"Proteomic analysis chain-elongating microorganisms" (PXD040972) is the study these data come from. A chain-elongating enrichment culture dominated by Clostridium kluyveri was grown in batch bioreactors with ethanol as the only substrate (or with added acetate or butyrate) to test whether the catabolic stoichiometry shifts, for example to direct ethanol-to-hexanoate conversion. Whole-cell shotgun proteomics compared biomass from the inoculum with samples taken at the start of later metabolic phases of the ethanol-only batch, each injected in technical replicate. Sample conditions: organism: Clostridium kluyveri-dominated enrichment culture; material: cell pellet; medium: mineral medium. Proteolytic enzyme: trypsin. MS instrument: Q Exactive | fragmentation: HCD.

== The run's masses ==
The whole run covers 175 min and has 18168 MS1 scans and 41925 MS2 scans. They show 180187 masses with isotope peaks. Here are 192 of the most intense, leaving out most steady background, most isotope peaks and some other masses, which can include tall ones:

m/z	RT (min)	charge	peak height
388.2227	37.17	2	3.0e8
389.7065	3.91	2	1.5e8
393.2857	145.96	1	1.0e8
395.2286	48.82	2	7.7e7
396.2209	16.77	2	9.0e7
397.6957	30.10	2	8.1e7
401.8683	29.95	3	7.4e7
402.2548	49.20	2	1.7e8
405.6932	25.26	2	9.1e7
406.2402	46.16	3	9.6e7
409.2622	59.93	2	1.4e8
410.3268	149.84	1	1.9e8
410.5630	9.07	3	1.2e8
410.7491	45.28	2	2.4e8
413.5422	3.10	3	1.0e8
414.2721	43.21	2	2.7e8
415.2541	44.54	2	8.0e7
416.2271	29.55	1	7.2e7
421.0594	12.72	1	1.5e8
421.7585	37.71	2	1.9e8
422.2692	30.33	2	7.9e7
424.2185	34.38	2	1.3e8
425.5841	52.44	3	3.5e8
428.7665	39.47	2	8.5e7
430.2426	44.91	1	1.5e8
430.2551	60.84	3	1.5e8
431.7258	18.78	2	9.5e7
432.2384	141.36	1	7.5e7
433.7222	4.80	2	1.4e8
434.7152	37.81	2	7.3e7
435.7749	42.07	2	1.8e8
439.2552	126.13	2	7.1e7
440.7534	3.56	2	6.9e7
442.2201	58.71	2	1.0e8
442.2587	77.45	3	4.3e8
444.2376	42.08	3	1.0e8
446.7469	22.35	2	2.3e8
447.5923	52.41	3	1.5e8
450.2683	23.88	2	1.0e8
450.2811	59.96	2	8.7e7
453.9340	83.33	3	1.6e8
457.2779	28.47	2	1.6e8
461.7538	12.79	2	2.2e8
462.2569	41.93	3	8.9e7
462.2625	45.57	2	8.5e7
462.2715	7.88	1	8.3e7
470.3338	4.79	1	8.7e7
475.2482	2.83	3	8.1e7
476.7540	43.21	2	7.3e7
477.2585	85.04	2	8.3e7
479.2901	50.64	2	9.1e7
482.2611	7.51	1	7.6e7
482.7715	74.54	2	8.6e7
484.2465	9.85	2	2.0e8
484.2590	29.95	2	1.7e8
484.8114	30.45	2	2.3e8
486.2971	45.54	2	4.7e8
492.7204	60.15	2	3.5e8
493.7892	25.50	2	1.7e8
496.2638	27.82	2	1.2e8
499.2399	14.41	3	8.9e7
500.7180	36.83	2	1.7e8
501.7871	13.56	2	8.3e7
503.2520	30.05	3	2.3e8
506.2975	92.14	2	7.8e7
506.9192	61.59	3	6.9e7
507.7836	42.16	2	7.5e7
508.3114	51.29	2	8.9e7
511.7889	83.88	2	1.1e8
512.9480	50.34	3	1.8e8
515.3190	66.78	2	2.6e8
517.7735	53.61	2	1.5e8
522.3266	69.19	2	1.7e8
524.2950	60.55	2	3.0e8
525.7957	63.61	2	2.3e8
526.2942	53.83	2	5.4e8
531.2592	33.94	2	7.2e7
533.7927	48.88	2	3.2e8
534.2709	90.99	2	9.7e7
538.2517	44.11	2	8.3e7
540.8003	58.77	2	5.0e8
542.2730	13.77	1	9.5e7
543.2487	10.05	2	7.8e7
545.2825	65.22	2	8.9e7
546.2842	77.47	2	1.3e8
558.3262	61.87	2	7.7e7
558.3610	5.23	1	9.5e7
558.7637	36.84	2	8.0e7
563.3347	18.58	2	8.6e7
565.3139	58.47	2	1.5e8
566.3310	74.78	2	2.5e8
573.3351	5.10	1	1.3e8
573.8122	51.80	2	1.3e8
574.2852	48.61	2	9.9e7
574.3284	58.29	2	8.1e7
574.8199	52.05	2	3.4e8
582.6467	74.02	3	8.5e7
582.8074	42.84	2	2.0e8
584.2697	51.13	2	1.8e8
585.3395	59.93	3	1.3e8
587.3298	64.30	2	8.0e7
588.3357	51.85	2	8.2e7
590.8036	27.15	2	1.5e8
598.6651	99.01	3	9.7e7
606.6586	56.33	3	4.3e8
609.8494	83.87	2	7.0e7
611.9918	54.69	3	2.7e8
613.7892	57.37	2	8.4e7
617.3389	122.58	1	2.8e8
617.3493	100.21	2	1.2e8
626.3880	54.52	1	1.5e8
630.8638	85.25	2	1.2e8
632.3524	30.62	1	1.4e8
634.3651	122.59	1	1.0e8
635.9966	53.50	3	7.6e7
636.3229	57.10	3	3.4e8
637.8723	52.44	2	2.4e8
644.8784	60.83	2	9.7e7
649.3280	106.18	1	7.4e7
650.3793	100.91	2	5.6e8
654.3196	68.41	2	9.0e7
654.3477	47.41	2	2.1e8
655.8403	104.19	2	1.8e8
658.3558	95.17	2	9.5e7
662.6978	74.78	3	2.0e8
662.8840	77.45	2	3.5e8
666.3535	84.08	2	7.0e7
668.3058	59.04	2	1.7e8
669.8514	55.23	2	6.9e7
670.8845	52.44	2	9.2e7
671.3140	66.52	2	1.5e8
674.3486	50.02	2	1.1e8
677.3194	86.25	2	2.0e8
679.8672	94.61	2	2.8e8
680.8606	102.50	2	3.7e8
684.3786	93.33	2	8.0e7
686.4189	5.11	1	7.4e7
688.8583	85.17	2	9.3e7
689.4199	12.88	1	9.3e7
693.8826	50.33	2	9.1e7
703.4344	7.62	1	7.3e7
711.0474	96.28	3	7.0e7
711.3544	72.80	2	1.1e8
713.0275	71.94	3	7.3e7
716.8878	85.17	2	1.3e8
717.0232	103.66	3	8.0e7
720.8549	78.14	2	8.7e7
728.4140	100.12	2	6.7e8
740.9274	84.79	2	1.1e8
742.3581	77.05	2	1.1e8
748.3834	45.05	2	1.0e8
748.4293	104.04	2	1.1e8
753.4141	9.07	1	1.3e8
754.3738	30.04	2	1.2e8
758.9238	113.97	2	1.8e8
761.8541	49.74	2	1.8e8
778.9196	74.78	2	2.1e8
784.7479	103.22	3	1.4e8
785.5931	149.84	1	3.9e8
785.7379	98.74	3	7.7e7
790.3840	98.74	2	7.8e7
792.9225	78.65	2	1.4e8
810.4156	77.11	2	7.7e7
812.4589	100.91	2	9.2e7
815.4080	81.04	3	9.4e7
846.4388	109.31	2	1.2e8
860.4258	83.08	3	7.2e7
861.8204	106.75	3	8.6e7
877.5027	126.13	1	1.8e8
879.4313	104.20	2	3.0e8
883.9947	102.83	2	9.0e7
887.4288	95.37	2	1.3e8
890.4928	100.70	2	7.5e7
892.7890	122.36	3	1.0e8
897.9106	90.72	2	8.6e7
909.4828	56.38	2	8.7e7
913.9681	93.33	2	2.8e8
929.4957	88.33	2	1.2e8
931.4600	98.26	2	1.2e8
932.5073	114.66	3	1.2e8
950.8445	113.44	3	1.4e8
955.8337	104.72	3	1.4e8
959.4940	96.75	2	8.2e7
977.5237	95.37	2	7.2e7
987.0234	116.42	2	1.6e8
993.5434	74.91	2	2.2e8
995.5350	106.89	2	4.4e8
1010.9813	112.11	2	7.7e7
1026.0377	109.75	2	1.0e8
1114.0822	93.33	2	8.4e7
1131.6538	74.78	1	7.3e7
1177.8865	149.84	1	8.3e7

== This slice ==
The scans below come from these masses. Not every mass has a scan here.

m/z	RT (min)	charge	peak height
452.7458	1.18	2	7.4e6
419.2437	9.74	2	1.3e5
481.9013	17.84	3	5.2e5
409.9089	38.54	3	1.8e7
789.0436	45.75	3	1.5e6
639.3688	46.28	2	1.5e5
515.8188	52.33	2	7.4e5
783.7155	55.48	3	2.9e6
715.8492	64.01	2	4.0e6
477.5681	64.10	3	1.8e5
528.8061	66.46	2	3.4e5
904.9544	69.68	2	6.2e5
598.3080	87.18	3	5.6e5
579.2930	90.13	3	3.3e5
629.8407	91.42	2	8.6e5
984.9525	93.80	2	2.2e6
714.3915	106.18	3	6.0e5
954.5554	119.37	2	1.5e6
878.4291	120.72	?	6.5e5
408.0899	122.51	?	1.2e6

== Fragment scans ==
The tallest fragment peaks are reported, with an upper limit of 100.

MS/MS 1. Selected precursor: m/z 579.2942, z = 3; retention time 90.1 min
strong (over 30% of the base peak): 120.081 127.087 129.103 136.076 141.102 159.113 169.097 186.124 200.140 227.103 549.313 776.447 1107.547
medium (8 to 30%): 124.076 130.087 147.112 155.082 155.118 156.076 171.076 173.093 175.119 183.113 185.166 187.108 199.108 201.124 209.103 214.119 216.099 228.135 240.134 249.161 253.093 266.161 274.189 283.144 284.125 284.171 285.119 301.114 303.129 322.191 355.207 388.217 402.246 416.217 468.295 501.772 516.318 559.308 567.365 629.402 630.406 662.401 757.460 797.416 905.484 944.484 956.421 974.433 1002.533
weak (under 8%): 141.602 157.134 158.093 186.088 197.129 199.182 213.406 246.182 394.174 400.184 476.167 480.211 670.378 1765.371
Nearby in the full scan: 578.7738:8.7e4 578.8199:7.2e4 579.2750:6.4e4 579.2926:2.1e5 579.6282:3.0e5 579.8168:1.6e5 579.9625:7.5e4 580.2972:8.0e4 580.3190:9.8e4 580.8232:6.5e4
Explained peaks:
- imm F, 120.081
- y1-H2O, 129.103
- y1-NH3, 130.087
- imm Y, 136.076
- y1, 147.112
- a2, 186.124
- b2, 214.119
- y2-H2O, 266.161
- b3-H2O, 283.144
- b3-NH3, 284.125
- y2, 284.171
- int. STN-H2O, 285.119
- int. STN, 303.129
- y3, 355.207
- int. STNI, 416.217
- y4, 468.295
- y5, 567.365
- y7, 797.416
- y8, 944.484
- y9, 1107.547
Proposed sequence: NVSTNIYFDDVLAHK (prob. 99%)

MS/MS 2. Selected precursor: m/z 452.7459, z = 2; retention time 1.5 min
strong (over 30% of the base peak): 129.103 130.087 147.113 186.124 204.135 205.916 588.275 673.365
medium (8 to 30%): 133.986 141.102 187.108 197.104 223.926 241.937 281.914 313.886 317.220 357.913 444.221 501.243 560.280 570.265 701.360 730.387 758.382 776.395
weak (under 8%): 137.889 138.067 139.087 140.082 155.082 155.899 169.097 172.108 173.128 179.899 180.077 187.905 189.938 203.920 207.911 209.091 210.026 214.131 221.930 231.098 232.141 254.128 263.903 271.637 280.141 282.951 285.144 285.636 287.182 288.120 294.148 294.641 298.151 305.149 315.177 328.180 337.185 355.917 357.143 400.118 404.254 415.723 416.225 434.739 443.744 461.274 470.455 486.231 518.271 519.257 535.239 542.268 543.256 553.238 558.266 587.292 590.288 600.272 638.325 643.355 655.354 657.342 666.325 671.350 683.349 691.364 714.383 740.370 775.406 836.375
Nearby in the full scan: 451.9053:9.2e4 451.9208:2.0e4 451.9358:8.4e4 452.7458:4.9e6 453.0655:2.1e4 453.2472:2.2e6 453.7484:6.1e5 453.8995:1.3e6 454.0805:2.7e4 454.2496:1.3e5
Explained peaks:
- y1-H2O, 129.103
- y1-NH3, 130.087
- y1, 147.113
- y2-H2O, 186.124
- y2-NH3, 187.108
- b2-NH3, 197.104
- y2, 204.135
- b2, 214.131
- int. TE, 231.098
- b6-H2O++, 285.636
- a3, 287.182
- int. TEG, 288.120
- b6++, 294.641
- b3-NH3, 298.151
- b3, 315.177
- y3, 317.220
- y4, 404.254
- y8-NH3++, 415.723
- a4, 416.225
- prec-H2O++, 443.744
- b4, 444.221
- y5, 461.274
- b5, 501.243
- a6, 560.280
- b6-H2O, 570.265
- b6, 588.275
- a7, 673.365
- b7-H2O, 683.349
- y7, 691.364
- b7, 701.360
- a8, 730.387
- b8-H2O, 740.370
- b8, 758.382
Proposed sequence: GRTEGSIGK (prob. 99%)

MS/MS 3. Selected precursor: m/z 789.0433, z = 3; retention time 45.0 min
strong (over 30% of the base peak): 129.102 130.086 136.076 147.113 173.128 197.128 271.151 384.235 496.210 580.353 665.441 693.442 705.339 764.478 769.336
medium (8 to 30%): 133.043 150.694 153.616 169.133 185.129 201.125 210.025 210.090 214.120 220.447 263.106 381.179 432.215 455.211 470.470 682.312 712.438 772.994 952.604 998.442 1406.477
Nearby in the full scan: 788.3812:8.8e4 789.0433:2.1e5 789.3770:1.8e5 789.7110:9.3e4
Explained peaks:
- y1-H2O, 129.102
- y1-NH3, 130.086
- imm C(cam), 133.043
- y1, 147.113
- int. PV-CO, 169.133
- int. IA, 185.129
- int. PV, 197.128
- b2, 271.151
- y3, 381.179
- b3, 384.235
- y4, 496.210
- b5, 580.353
- a6, 665.441
- y6, 682.312
- b6, 693.442
- y7-CH4SO, 705.339
- b7, 764.478
- y7, 769.336
- y9, 998.442
Proposed sequence: NRIPVIAGTGNNC(cam)TQSSVDM(ox)SK (prob. 99%)

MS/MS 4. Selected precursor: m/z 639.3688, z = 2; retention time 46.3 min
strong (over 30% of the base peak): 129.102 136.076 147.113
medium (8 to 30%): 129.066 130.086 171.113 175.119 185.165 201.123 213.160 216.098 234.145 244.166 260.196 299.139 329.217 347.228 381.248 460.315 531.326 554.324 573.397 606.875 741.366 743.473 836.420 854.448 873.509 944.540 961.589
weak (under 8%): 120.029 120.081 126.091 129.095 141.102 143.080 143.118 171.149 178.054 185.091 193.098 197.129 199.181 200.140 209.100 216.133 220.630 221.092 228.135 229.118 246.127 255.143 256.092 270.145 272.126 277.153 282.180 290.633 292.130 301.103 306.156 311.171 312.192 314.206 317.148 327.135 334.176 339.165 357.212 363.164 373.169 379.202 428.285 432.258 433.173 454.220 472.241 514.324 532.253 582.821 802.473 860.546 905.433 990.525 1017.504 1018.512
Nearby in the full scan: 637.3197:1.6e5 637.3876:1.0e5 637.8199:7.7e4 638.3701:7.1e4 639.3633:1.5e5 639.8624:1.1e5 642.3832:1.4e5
Explained peaks:
- y1-H2O, 129.102
- y1-NH3, 130.086
- y1, 147.113
- b2, 216.098
- y2-H2O, 216.133
- y2, 234.145
- b3-H2O, 299.139
- int. TVI, 314.206
- b3, 317.148
- y3-H2O, 329.217
- y3, 347.228
- y4, 460.315
- y5, 573.397
- y8, 860.546
- y9, 961.589
Proposed sequence: TNTTSTVIIISK (prob. 99%)

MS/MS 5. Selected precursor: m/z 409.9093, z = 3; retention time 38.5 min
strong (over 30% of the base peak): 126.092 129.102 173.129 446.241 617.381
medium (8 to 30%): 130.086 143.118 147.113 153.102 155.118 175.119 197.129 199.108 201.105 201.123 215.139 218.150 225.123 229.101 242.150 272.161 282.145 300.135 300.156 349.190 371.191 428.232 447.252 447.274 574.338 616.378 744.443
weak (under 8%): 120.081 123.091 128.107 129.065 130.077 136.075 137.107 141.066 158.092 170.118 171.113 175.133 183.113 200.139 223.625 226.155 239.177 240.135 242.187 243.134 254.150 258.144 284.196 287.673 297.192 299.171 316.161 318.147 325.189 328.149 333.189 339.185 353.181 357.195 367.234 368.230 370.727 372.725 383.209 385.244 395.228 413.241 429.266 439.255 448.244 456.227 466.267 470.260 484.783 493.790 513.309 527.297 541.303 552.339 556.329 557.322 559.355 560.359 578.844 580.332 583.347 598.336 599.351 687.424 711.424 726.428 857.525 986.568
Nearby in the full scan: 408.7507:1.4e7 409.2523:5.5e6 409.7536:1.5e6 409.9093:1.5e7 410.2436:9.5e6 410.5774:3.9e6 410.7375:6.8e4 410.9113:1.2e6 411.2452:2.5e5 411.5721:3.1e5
Explained peaks:
- y1-NH3, 158.092
- y1, 175.119
- b2-NH3, 225.123
- b2, 242.150
- b3-H2O, 353.181
- b3, 371.191
- y7++, 372.725
- y8++, 429.266
- b4-H2O, 466.267
- y9-H2O++, 484.783
- y9++, 493.790
- y5-H2O, 513.309
- b10++, 527.297
- b5, 541.303
- y6, 687.424
- y7-H2O, 726.428
- y7, 744.443
- y8, 857.525
- y9, 986.568
Proposed sequence: QLELGRLTAAR (prob. 80%) / QLELGLRTAAR (prob. 10%)
The order of two neighbouring residues is in doubt.

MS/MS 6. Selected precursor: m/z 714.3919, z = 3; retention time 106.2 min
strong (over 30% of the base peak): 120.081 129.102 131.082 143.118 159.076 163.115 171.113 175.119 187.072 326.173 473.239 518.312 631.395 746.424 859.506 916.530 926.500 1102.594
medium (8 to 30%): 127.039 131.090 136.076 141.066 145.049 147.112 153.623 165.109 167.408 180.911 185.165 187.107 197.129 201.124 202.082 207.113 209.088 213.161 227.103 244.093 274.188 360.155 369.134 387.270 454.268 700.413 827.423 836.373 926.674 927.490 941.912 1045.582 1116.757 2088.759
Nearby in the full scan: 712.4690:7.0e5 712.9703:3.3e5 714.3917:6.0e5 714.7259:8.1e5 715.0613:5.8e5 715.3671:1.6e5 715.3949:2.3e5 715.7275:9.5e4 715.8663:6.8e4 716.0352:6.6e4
Explained peaks:
- a2, 131.082
- b2-H2O, 141.066
- int. LG-CO, 143.118
- b2, 159.076
- int. LG, 171.113
- y1, 175.119
- int. VL-CO, 185.165
- int. GE, 187.072
- int. SN, 202.082
- int. VL, 213.161
- int. PE, 227.103
- int. GEG, 244.093
- y2, 274.188
- int. PEV, 326.173
- b4, 360.155
- y3, 387.270
- int. KPEV, 454.268
- b5, 473.239
- y4, 518.312
- y5, 631.395
- y6, 746.424
- b8, 827.423
- y7, 859.506
- y8, 916.530
- b9, 926.500
- y9, 1045.582
- y10, 1102.594
Proposed sequence: SASNLKPEVLGEGLDIMIVR (prob. 99%)

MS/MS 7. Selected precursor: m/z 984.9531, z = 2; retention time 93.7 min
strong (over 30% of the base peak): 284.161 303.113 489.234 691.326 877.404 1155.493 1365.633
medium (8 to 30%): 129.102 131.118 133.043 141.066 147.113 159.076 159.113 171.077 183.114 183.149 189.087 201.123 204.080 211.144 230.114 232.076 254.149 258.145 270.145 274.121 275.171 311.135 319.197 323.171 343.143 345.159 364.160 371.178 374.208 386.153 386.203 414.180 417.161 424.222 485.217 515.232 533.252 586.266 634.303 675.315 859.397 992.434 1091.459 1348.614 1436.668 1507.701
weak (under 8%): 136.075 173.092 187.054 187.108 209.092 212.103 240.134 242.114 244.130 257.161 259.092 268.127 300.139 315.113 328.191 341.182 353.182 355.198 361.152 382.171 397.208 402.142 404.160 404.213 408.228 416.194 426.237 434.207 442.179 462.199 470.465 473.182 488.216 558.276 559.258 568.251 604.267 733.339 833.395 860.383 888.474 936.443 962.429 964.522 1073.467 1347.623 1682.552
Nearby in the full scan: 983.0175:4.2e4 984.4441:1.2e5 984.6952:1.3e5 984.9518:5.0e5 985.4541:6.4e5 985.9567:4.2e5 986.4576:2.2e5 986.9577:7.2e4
Explained peaks:
- y1-H2O, 129.102
- imm C(cam), 133.043
- imm Y, 136.075
- int. GT-H2O, 141.066
- y1, 147.113
- int. GT, 159.076
- b2-H2O, 171.077
- int. SL-H2O, 183.114
- int. PI-CO, 183.149
- b2, 189.087
- int. SL, 201.123
- int. C(cam)A-CO, 204.080
- int. PI, 211.144
- int. C(cam)A, 232.076
- int. AAP, 240.134
- y2-H2O, 257.161
- y2-NH3, 258.145
- int. EE, 259.092
- int. LC(cam), 274.121
- y2, 275.171
- b3-H2O, 284.161
- int. C(cam)AA, 303.113
- int. SLC(cam)-H2O, 343.143
- int. LC(cam)A, 345.159
- int. SLC(cam), 361.152
- int. PIY, 374.208
- y3-H2O, 386.203
- y3, 404.213
- int. LC(cam)AA, 416.194
- int. GTEE, 417.161
- a4, 434.207
- b4, 462.199
- int. PIYD, 489.234
- b5-H2O, 515.232
- y4, 533.252
- b6-H2O, 586.266
- b6, 604.267
- y5, 634.303
- int. PIYDW, 675.315
- y6, 691.326
- y7-H2O, 859.397
- y7-NH3, 860.383
- y7, 877.404
- y8, 992.434
- y9, 1155.493
- y11-H2O, 1347.623
- y11-NH3, 1348.614
- y11, 1365.633
- b13, 1436.668
- y13, 1507.701
Proposed sequence: TSLC(cam)AAPIYDWGTEEQK (prob. 99%)

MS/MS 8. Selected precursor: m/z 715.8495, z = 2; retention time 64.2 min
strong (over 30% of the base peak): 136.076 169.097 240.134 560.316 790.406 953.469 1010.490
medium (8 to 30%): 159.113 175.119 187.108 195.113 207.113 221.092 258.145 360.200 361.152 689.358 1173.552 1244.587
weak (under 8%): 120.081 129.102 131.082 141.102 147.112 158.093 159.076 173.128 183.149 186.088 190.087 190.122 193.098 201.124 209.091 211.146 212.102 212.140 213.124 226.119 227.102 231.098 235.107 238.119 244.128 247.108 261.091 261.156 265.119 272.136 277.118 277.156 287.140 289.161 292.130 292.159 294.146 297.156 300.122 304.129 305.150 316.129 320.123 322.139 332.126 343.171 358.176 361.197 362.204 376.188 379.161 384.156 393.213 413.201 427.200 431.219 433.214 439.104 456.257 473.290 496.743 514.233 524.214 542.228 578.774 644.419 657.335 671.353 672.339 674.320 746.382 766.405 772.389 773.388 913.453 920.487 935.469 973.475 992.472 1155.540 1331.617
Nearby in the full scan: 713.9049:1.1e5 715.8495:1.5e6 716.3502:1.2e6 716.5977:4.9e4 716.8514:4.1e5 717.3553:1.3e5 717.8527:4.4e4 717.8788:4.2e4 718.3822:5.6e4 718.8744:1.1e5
Explained peaks:
- int. SA-CO, 131.082
- imm Y, 136.076
- y1-NH3, 158.093
- int. SA, 159.076
- a2, 159.113
- b2-H2O, 169.097
- int. SL-CO, 173.128
- y1, 175.119
- int. AN, 186.088
- b2, 187.108
- int. YG-CO, 193.098
- int. SL, 201.124
- int. AY-CO, 207.113
- int. YG, 221.092
- int. TE, 231.098
- int. AY, 235.107
- b3-H2O, 240.134
- int. YT-H2O, 247.108
- b3, 258.145
- int. YT, 265.119
- y2-NH3, 272.136
- y2, 289.161
- int. AYG, 292.130
- int. SAY-H2O, 304.129
- int. SAY, 322.139
- y3-NH3, 343.171
- y3, 360.200
- int. SAYG, 379.161
- int. YGY, 384.156
- y4-NH3, 456.257
- y9-H2O++, 496.743
- y5, 560.316
- y10-NH3++, 578.774
- y6-H2O, 671.353
- y6, 689.358
- y7-H2O, 772.389
- y7-NH3, 773.388
- y7, 790.406
- y8, 953.469
- y9-H2O, 992.472
- y9, 1010.490
- y10-H2O, 1155.540
- y10, 1173.552
- y11, 1244.587
- y12, 1331.617
Proposed sequence: VSAYGYTESLANR (prob. 99%)

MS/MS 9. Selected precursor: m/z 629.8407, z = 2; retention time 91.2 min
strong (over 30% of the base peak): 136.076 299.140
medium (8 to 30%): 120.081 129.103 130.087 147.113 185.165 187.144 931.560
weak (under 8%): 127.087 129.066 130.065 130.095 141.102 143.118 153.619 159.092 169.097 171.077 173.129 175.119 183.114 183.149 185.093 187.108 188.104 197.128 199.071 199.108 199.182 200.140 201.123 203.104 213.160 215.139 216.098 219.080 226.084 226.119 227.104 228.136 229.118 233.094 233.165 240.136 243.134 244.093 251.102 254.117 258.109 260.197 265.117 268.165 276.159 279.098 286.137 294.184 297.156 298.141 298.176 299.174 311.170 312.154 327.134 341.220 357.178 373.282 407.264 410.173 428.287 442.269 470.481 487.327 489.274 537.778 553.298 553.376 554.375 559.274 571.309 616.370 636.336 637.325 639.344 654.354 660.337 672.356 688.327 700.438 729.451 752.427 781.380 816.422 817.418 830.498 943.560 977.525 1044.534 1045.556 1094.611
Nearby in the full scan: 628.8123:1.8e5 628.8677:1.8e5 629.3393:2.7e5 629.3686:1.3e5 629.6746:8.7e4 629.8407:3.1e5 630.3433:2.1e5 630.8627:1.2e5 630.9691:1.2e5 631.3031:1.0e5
Explained peaks:
- y1-H2O, 129.103
- y1-NH3, 130.087
- imm Y, 136.076
- y1, 147.113
- int. TT-H2O, 185.093
- int. TI-CO, 187.144
- int. TI-H2O, 197.128
- int. NL-CO, 200.140
- int. TT, 203.104
- int. TI, 215.139
- int. EN-CO, 216.098
- int. EN-H2O, 226.084
- int. NL, 228.136
- int. IE, 243.134
- int. EN, 244.093
- y2, 260.197
- int. YT, 265.117
- a2, 299.140
- b2, 327.134
- int. NLI, 341.220
- int. IEN, 357.178
- y3, 373.282
- b3-H2O, 410.173
- y4, 487.327
- y5, 616.370
- y6, 729.451
- y7, 830.498
- y9, 1094.611
Proposed sequence: YYTTIENLIK picked at isotope +1 (prob. 99%)

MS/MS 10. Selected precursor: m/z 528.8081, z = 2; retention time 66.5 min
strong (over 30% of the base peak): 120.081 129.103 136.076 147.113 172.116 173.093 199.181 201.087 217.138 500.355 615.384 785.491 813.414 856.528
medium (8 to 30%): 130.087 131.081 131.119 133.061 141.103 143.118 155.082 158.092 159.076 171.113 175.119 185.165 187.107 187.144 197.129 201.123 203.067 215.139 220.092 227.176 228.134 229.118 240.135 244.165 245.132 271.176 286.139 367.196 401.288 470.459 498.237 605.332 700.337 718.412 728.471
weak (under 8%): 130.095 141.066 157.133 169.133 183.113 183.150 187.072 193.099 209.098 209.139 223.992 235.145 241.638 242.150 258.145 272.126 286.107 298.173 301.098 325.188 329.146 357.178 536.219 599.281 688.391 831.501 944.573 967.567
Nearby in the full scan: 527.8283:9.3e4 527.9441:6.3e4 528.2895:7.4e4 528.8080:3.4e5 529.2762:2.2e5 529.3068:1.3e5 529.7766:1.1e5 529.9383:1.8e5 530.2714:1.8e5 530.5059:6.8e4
Explained peaks:
- y1-NH3, 158.092
- a2, 173.093
- y1, 175.119
- b2, 201.087
- int. AGI, 242.150
- y2-NH3, 271.176
- b3, 272.126
- int. GID, 286.139
- b4, 329.146
- int. AGID, 357.178
- y3, 401.288
- y4, 500.355
- y5, 615.384
- y6, 728.471
- y7, 785.491
- y8, 856.528
- y9-H2O, 967.567
Proposed sequence: AEAGIDVIIR (prob. 99%)

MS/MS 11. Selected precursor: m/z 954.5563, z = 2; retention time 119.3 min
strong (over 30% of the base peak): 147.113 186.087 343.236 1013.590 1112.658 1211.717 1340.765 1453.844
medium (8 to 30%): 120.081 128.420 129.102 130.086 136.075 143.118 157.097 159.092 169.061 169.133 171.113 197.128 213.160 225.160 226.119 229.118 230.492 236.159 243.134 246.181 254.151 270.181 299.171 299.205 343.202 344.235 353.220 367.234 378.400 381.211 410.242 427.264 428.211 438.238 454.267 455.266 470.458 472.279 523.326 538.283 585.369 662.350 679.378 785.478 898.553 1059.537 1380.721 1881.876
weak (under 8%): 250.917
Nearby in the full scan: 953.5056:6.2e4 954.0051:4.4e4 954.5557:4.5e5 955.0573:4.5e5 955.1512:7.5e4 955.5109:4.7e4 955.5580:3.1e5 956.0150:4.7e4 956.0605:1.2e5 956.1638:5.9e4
Explained peaks:
- a2, 129.102
- y1-NH3, 130.086
- int. GI-CO, 143.118
- y1, 147.113
- b2, 157.097
- int. PV-CO, 169.133
- int. GI, 171.113
- int. GQ, 186.087
- int. PV, 197.128
- int. EV, 229.118
- int. LE, 243.134
- y2, 246.181
- b3, 270.181
- int. IGQ, 299.171
- y3, 343.236
- a5, 427.264
- b5-NH3, 438.238
- y4-H2O, 454.267
- b5, 455.266
- y4, 472.279
- y5, 585.369
- b7-H2O, 679.378
- y7, 785.478
- y8, 898.553
- y9, 1013.590
- y10, 1112.658
- y11, 1211.717
- y12, 1340.765
- y13, 1453.844
Proposed sequence: VGIGQLEVVDLSILEPVK (prob. 99%)

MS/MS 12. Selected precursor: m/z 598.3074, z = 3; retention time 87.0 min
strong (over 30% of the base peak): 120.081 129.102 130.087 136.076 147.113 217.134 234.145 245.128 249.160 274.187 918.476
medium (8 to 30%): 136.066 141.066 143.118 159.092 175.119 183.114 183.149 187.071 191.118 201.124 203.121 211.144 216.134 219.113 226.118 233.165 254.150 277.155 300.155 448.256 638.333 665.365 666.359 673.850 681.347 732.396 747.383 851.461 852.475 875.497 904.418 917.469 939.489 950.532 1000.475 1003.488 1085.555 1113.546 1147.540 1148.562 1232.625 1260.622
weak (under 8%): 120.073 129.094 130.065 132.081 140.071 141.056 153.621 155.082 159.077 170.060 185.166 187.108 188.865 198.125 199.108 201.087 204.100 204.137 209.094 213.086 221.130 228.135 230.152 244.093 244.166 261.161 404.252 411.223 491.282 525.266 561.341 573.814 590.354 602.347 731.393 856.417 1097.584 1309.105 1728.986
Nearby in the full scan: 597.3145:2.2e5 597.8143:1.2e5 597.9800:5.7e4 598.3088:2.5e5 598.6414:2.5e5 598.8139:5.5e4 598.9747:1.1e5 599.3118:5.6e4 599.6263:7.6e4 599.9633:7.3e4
Explained peaks:
- imm F, 120.081
- y1-H2O, 129.102
- y1-NH3, 130.087
- y1, 147.113
- a2, 159.077
- b2, 187.071
- y2-H2O, 216.134
- y2, 234.145
- b3, 300.155
- y4, 404.252
- y5, 491.282
- y11++, 573.814
- y6, 590.354
- y12++, 638.333
- y13++, 673.850
- y14++, 747.383
Proposed sequence: ADIFAEGDRIDVSGISK (prob. 99%)

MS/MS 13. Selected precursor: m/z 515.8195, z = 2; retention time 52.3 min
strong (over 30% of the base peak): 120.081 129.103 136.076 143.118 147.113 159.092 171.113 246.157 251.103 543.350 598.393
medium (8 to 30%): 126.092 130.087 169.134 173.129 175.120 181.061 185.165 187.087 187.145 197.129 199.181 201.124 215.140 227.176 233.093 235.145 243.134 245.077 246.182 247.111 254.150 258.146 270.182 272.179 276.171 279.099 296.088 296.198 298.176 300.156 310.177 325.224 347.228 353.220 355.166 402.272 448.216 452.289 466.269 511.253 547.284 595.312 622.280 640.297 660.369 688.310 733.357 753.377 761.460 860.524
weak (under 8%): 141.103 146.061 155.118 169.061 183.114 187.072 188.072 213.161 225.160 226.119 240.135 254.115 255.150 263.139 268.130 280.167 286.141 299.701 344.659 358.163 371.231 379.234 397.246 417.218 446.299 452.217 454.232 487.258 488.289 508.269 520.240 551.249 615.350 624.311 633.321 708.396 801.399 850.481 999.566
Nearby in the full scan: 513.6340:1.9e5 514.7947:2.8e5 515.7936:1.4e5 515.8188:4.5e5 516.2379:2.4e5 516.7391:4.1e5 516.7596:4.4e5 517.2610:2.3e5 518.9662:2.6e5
Explained peaks:
- y1-H2O, 129.103
- y1-NH3, 130.087
- imm Y, 136.076
- a2, 143.118
- y1, 147.113
- b2, 171.113
- y2, 246.182
- int. PVG, 254.150
- b3, 270.182
- y6++, 299.701
- int. PVGV, 353.220
- y4, 402.272
- int. PVGVV, 452.289
- y6, 598.393
- y7, 761.460
- y8, 860.524
Proposed sequence: AVVYPVGVVK (prob. 99%)

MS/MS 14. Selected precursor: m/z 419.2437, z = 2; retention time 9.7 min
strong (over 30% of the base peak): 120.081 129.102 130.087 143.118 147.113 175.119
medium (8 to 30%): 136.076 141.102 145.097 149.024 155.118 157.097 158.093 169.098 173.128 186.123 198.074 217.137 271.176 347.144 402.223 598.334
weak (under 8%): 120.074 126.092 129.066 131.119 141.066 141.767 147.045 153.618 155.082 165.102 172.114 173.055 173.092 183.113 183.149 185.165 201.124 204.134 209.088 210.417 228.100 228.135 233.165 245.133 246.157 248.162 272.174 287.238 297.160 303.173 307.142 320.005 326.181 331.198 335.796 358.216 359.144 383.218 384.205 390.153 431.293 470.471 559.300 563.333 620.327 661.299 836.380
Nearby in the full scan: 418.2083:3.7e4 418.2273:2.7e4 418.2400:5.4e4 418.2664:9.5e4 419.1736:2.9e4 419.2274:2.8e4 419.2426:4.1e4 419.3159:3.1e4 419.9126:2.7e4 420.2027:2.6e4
Explained peaks: none made
Proposed sequence: none found

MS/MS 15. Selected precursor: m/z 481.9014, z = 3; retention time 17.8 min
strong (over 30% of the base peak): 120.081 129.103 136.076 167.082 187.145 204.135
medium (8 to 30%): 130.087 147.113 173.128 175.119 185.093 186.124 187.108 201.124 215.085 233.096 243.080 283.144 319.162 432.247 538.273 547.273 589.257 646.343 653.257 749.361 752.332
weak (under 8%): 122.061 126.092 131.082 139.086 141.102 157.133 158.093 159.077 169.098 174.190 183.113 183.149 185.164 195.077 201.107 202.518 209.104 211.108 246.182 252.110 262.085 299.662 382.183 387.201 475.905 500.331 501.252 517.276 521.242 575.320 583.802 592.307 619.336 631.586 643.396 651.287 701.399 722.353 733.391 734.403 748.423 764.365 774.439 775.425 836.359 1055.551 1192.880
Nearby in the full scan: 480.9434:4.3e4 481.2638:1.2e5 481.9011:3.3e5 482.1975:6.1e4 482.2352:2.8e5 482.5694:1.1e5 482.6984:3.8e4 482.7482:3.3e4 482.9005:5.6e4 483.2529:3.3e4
Explained peaks:
- y1-H2O, 129.103
- y1-NH3, 130.087
- y1, 147.113
- y2-H2O, 186.124
- y2-NH3, 187.108
- y2, 204.135
- a2, 233.096
- b2-H2O, 243.080
- y3, 319.162
- y4, 432.247
- y5, 547.273
- y11++, 592.307
- y6, 646.343
- prec++, 722.353
- y7, 774.439
Proposed sequence: EMGTNHKVN(deam)IDGK (prob. 99%)

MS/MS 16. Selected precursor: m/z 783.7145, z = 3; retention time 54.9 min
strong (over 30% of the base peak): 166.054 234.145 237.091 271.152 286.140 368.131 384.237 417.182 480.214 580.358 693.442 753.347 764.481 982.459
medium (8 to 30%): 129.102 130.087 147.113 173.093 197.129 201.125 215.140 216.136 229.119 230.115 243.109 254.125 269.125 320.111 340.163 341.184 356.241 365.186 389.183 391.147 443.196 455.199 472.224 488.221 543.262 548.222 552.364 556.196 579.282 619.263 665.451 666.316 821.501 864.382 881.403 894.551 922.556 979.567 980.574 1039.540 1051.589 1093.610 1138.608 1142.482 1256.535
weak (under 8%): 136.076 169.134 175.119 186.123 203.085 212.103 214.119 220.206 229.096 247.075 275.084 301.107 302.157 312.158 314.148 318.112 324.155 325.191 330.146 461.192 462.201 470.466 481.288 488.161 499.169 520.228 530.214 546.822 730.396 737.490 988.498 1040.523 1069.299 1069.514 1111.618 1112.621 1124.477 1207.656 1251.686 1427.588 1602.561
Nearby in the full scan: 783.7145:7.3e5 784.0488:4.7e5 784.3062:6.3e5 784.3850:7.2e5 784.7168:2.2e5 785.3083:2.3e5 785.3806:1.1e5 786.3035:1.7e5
Against scan 3, this peptide measures about 15.99 Da lighter. Shared peaks include scan 3's b2, b3, b5, b6, b7 and y1. Shifted by that mass: that scan's y3 to 365.186, y4 to 480.214, y6 to 666.316, y7 to 753.347, y9 to 982.459.
Explained peaks:
- y1-H2O, 129.102
- y1-NH3, 130.087
- y1, 147.113
- int. AGT-H2O, 212.103
- y2-H2O, 216.136
- int. AGT, 230.115
- y2, 234.145
- b2-NH3, 254.125
- b2, 271.152
- a3, 356.241
- y3, 365.186
- b3, 384.237
- y4-H2O, 462.201
- y4, 480.214
- b4, 481.288
- a5, 552.364
- y5, 579.282
- b5, 580.358
- a6, 665.451
- y6, 666.316
- b6, 693.442
- y7, 753.347
- b7, 764.481
- b8, 821.501
- y8-NH3, 864.382
- y8, 881.403
- a9, 894.551
- b9, 922.556
- b10, 979.567
- b10 isotope, 980.574
- y9, 982.459
- b11, 1093.610
- y10-H2O, 1124.477
- y10, 1142.482
- b12, 1207.656
- y11, 1256.535
- y13, 1427.588
Proposed sequence: NRIPVIAGTGNNC(cam)TQSSVDMSK (prob. 99%)

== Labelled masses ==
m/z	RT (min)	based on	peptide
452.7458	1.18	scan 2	GRTEGSIGK
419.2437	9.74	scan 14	unassigned
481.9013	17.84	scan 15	EMGTNHKVN(deam)IDGK
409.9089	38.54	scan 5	QLELGRLTAAR (uncertain)
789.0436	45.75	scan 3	NRIPVIAGTGNNC(cam)TQSSVDM(ox)SK
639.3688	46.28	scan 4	TNTTSTVIIISK
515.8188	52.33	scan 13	AVVYPVGVVK
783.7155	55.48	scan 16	NRIPVIAGTGNNC(cam)TQSSVDMSK
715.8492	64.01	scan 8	VSAYGYTESLANR
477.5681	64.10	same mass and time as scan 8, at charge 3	VSAYGYTESLANR
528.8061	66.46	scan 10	AEAGIDVIIR
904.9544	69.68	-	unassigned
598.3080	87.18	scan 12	ADIFAEGDRIDVSGISK
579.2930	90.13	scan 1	NVSTNIYFDDVLAHK
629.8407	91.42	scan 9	YYTTIENLIK picked at isotope +1
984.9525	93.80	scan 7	TSLC(cam)AAPIYDWGTEEQK
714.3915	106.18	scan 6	SASNLKPEVLGEGLDIMIVR
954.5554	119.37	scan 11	VGIGQLEVVDLSILEPVK
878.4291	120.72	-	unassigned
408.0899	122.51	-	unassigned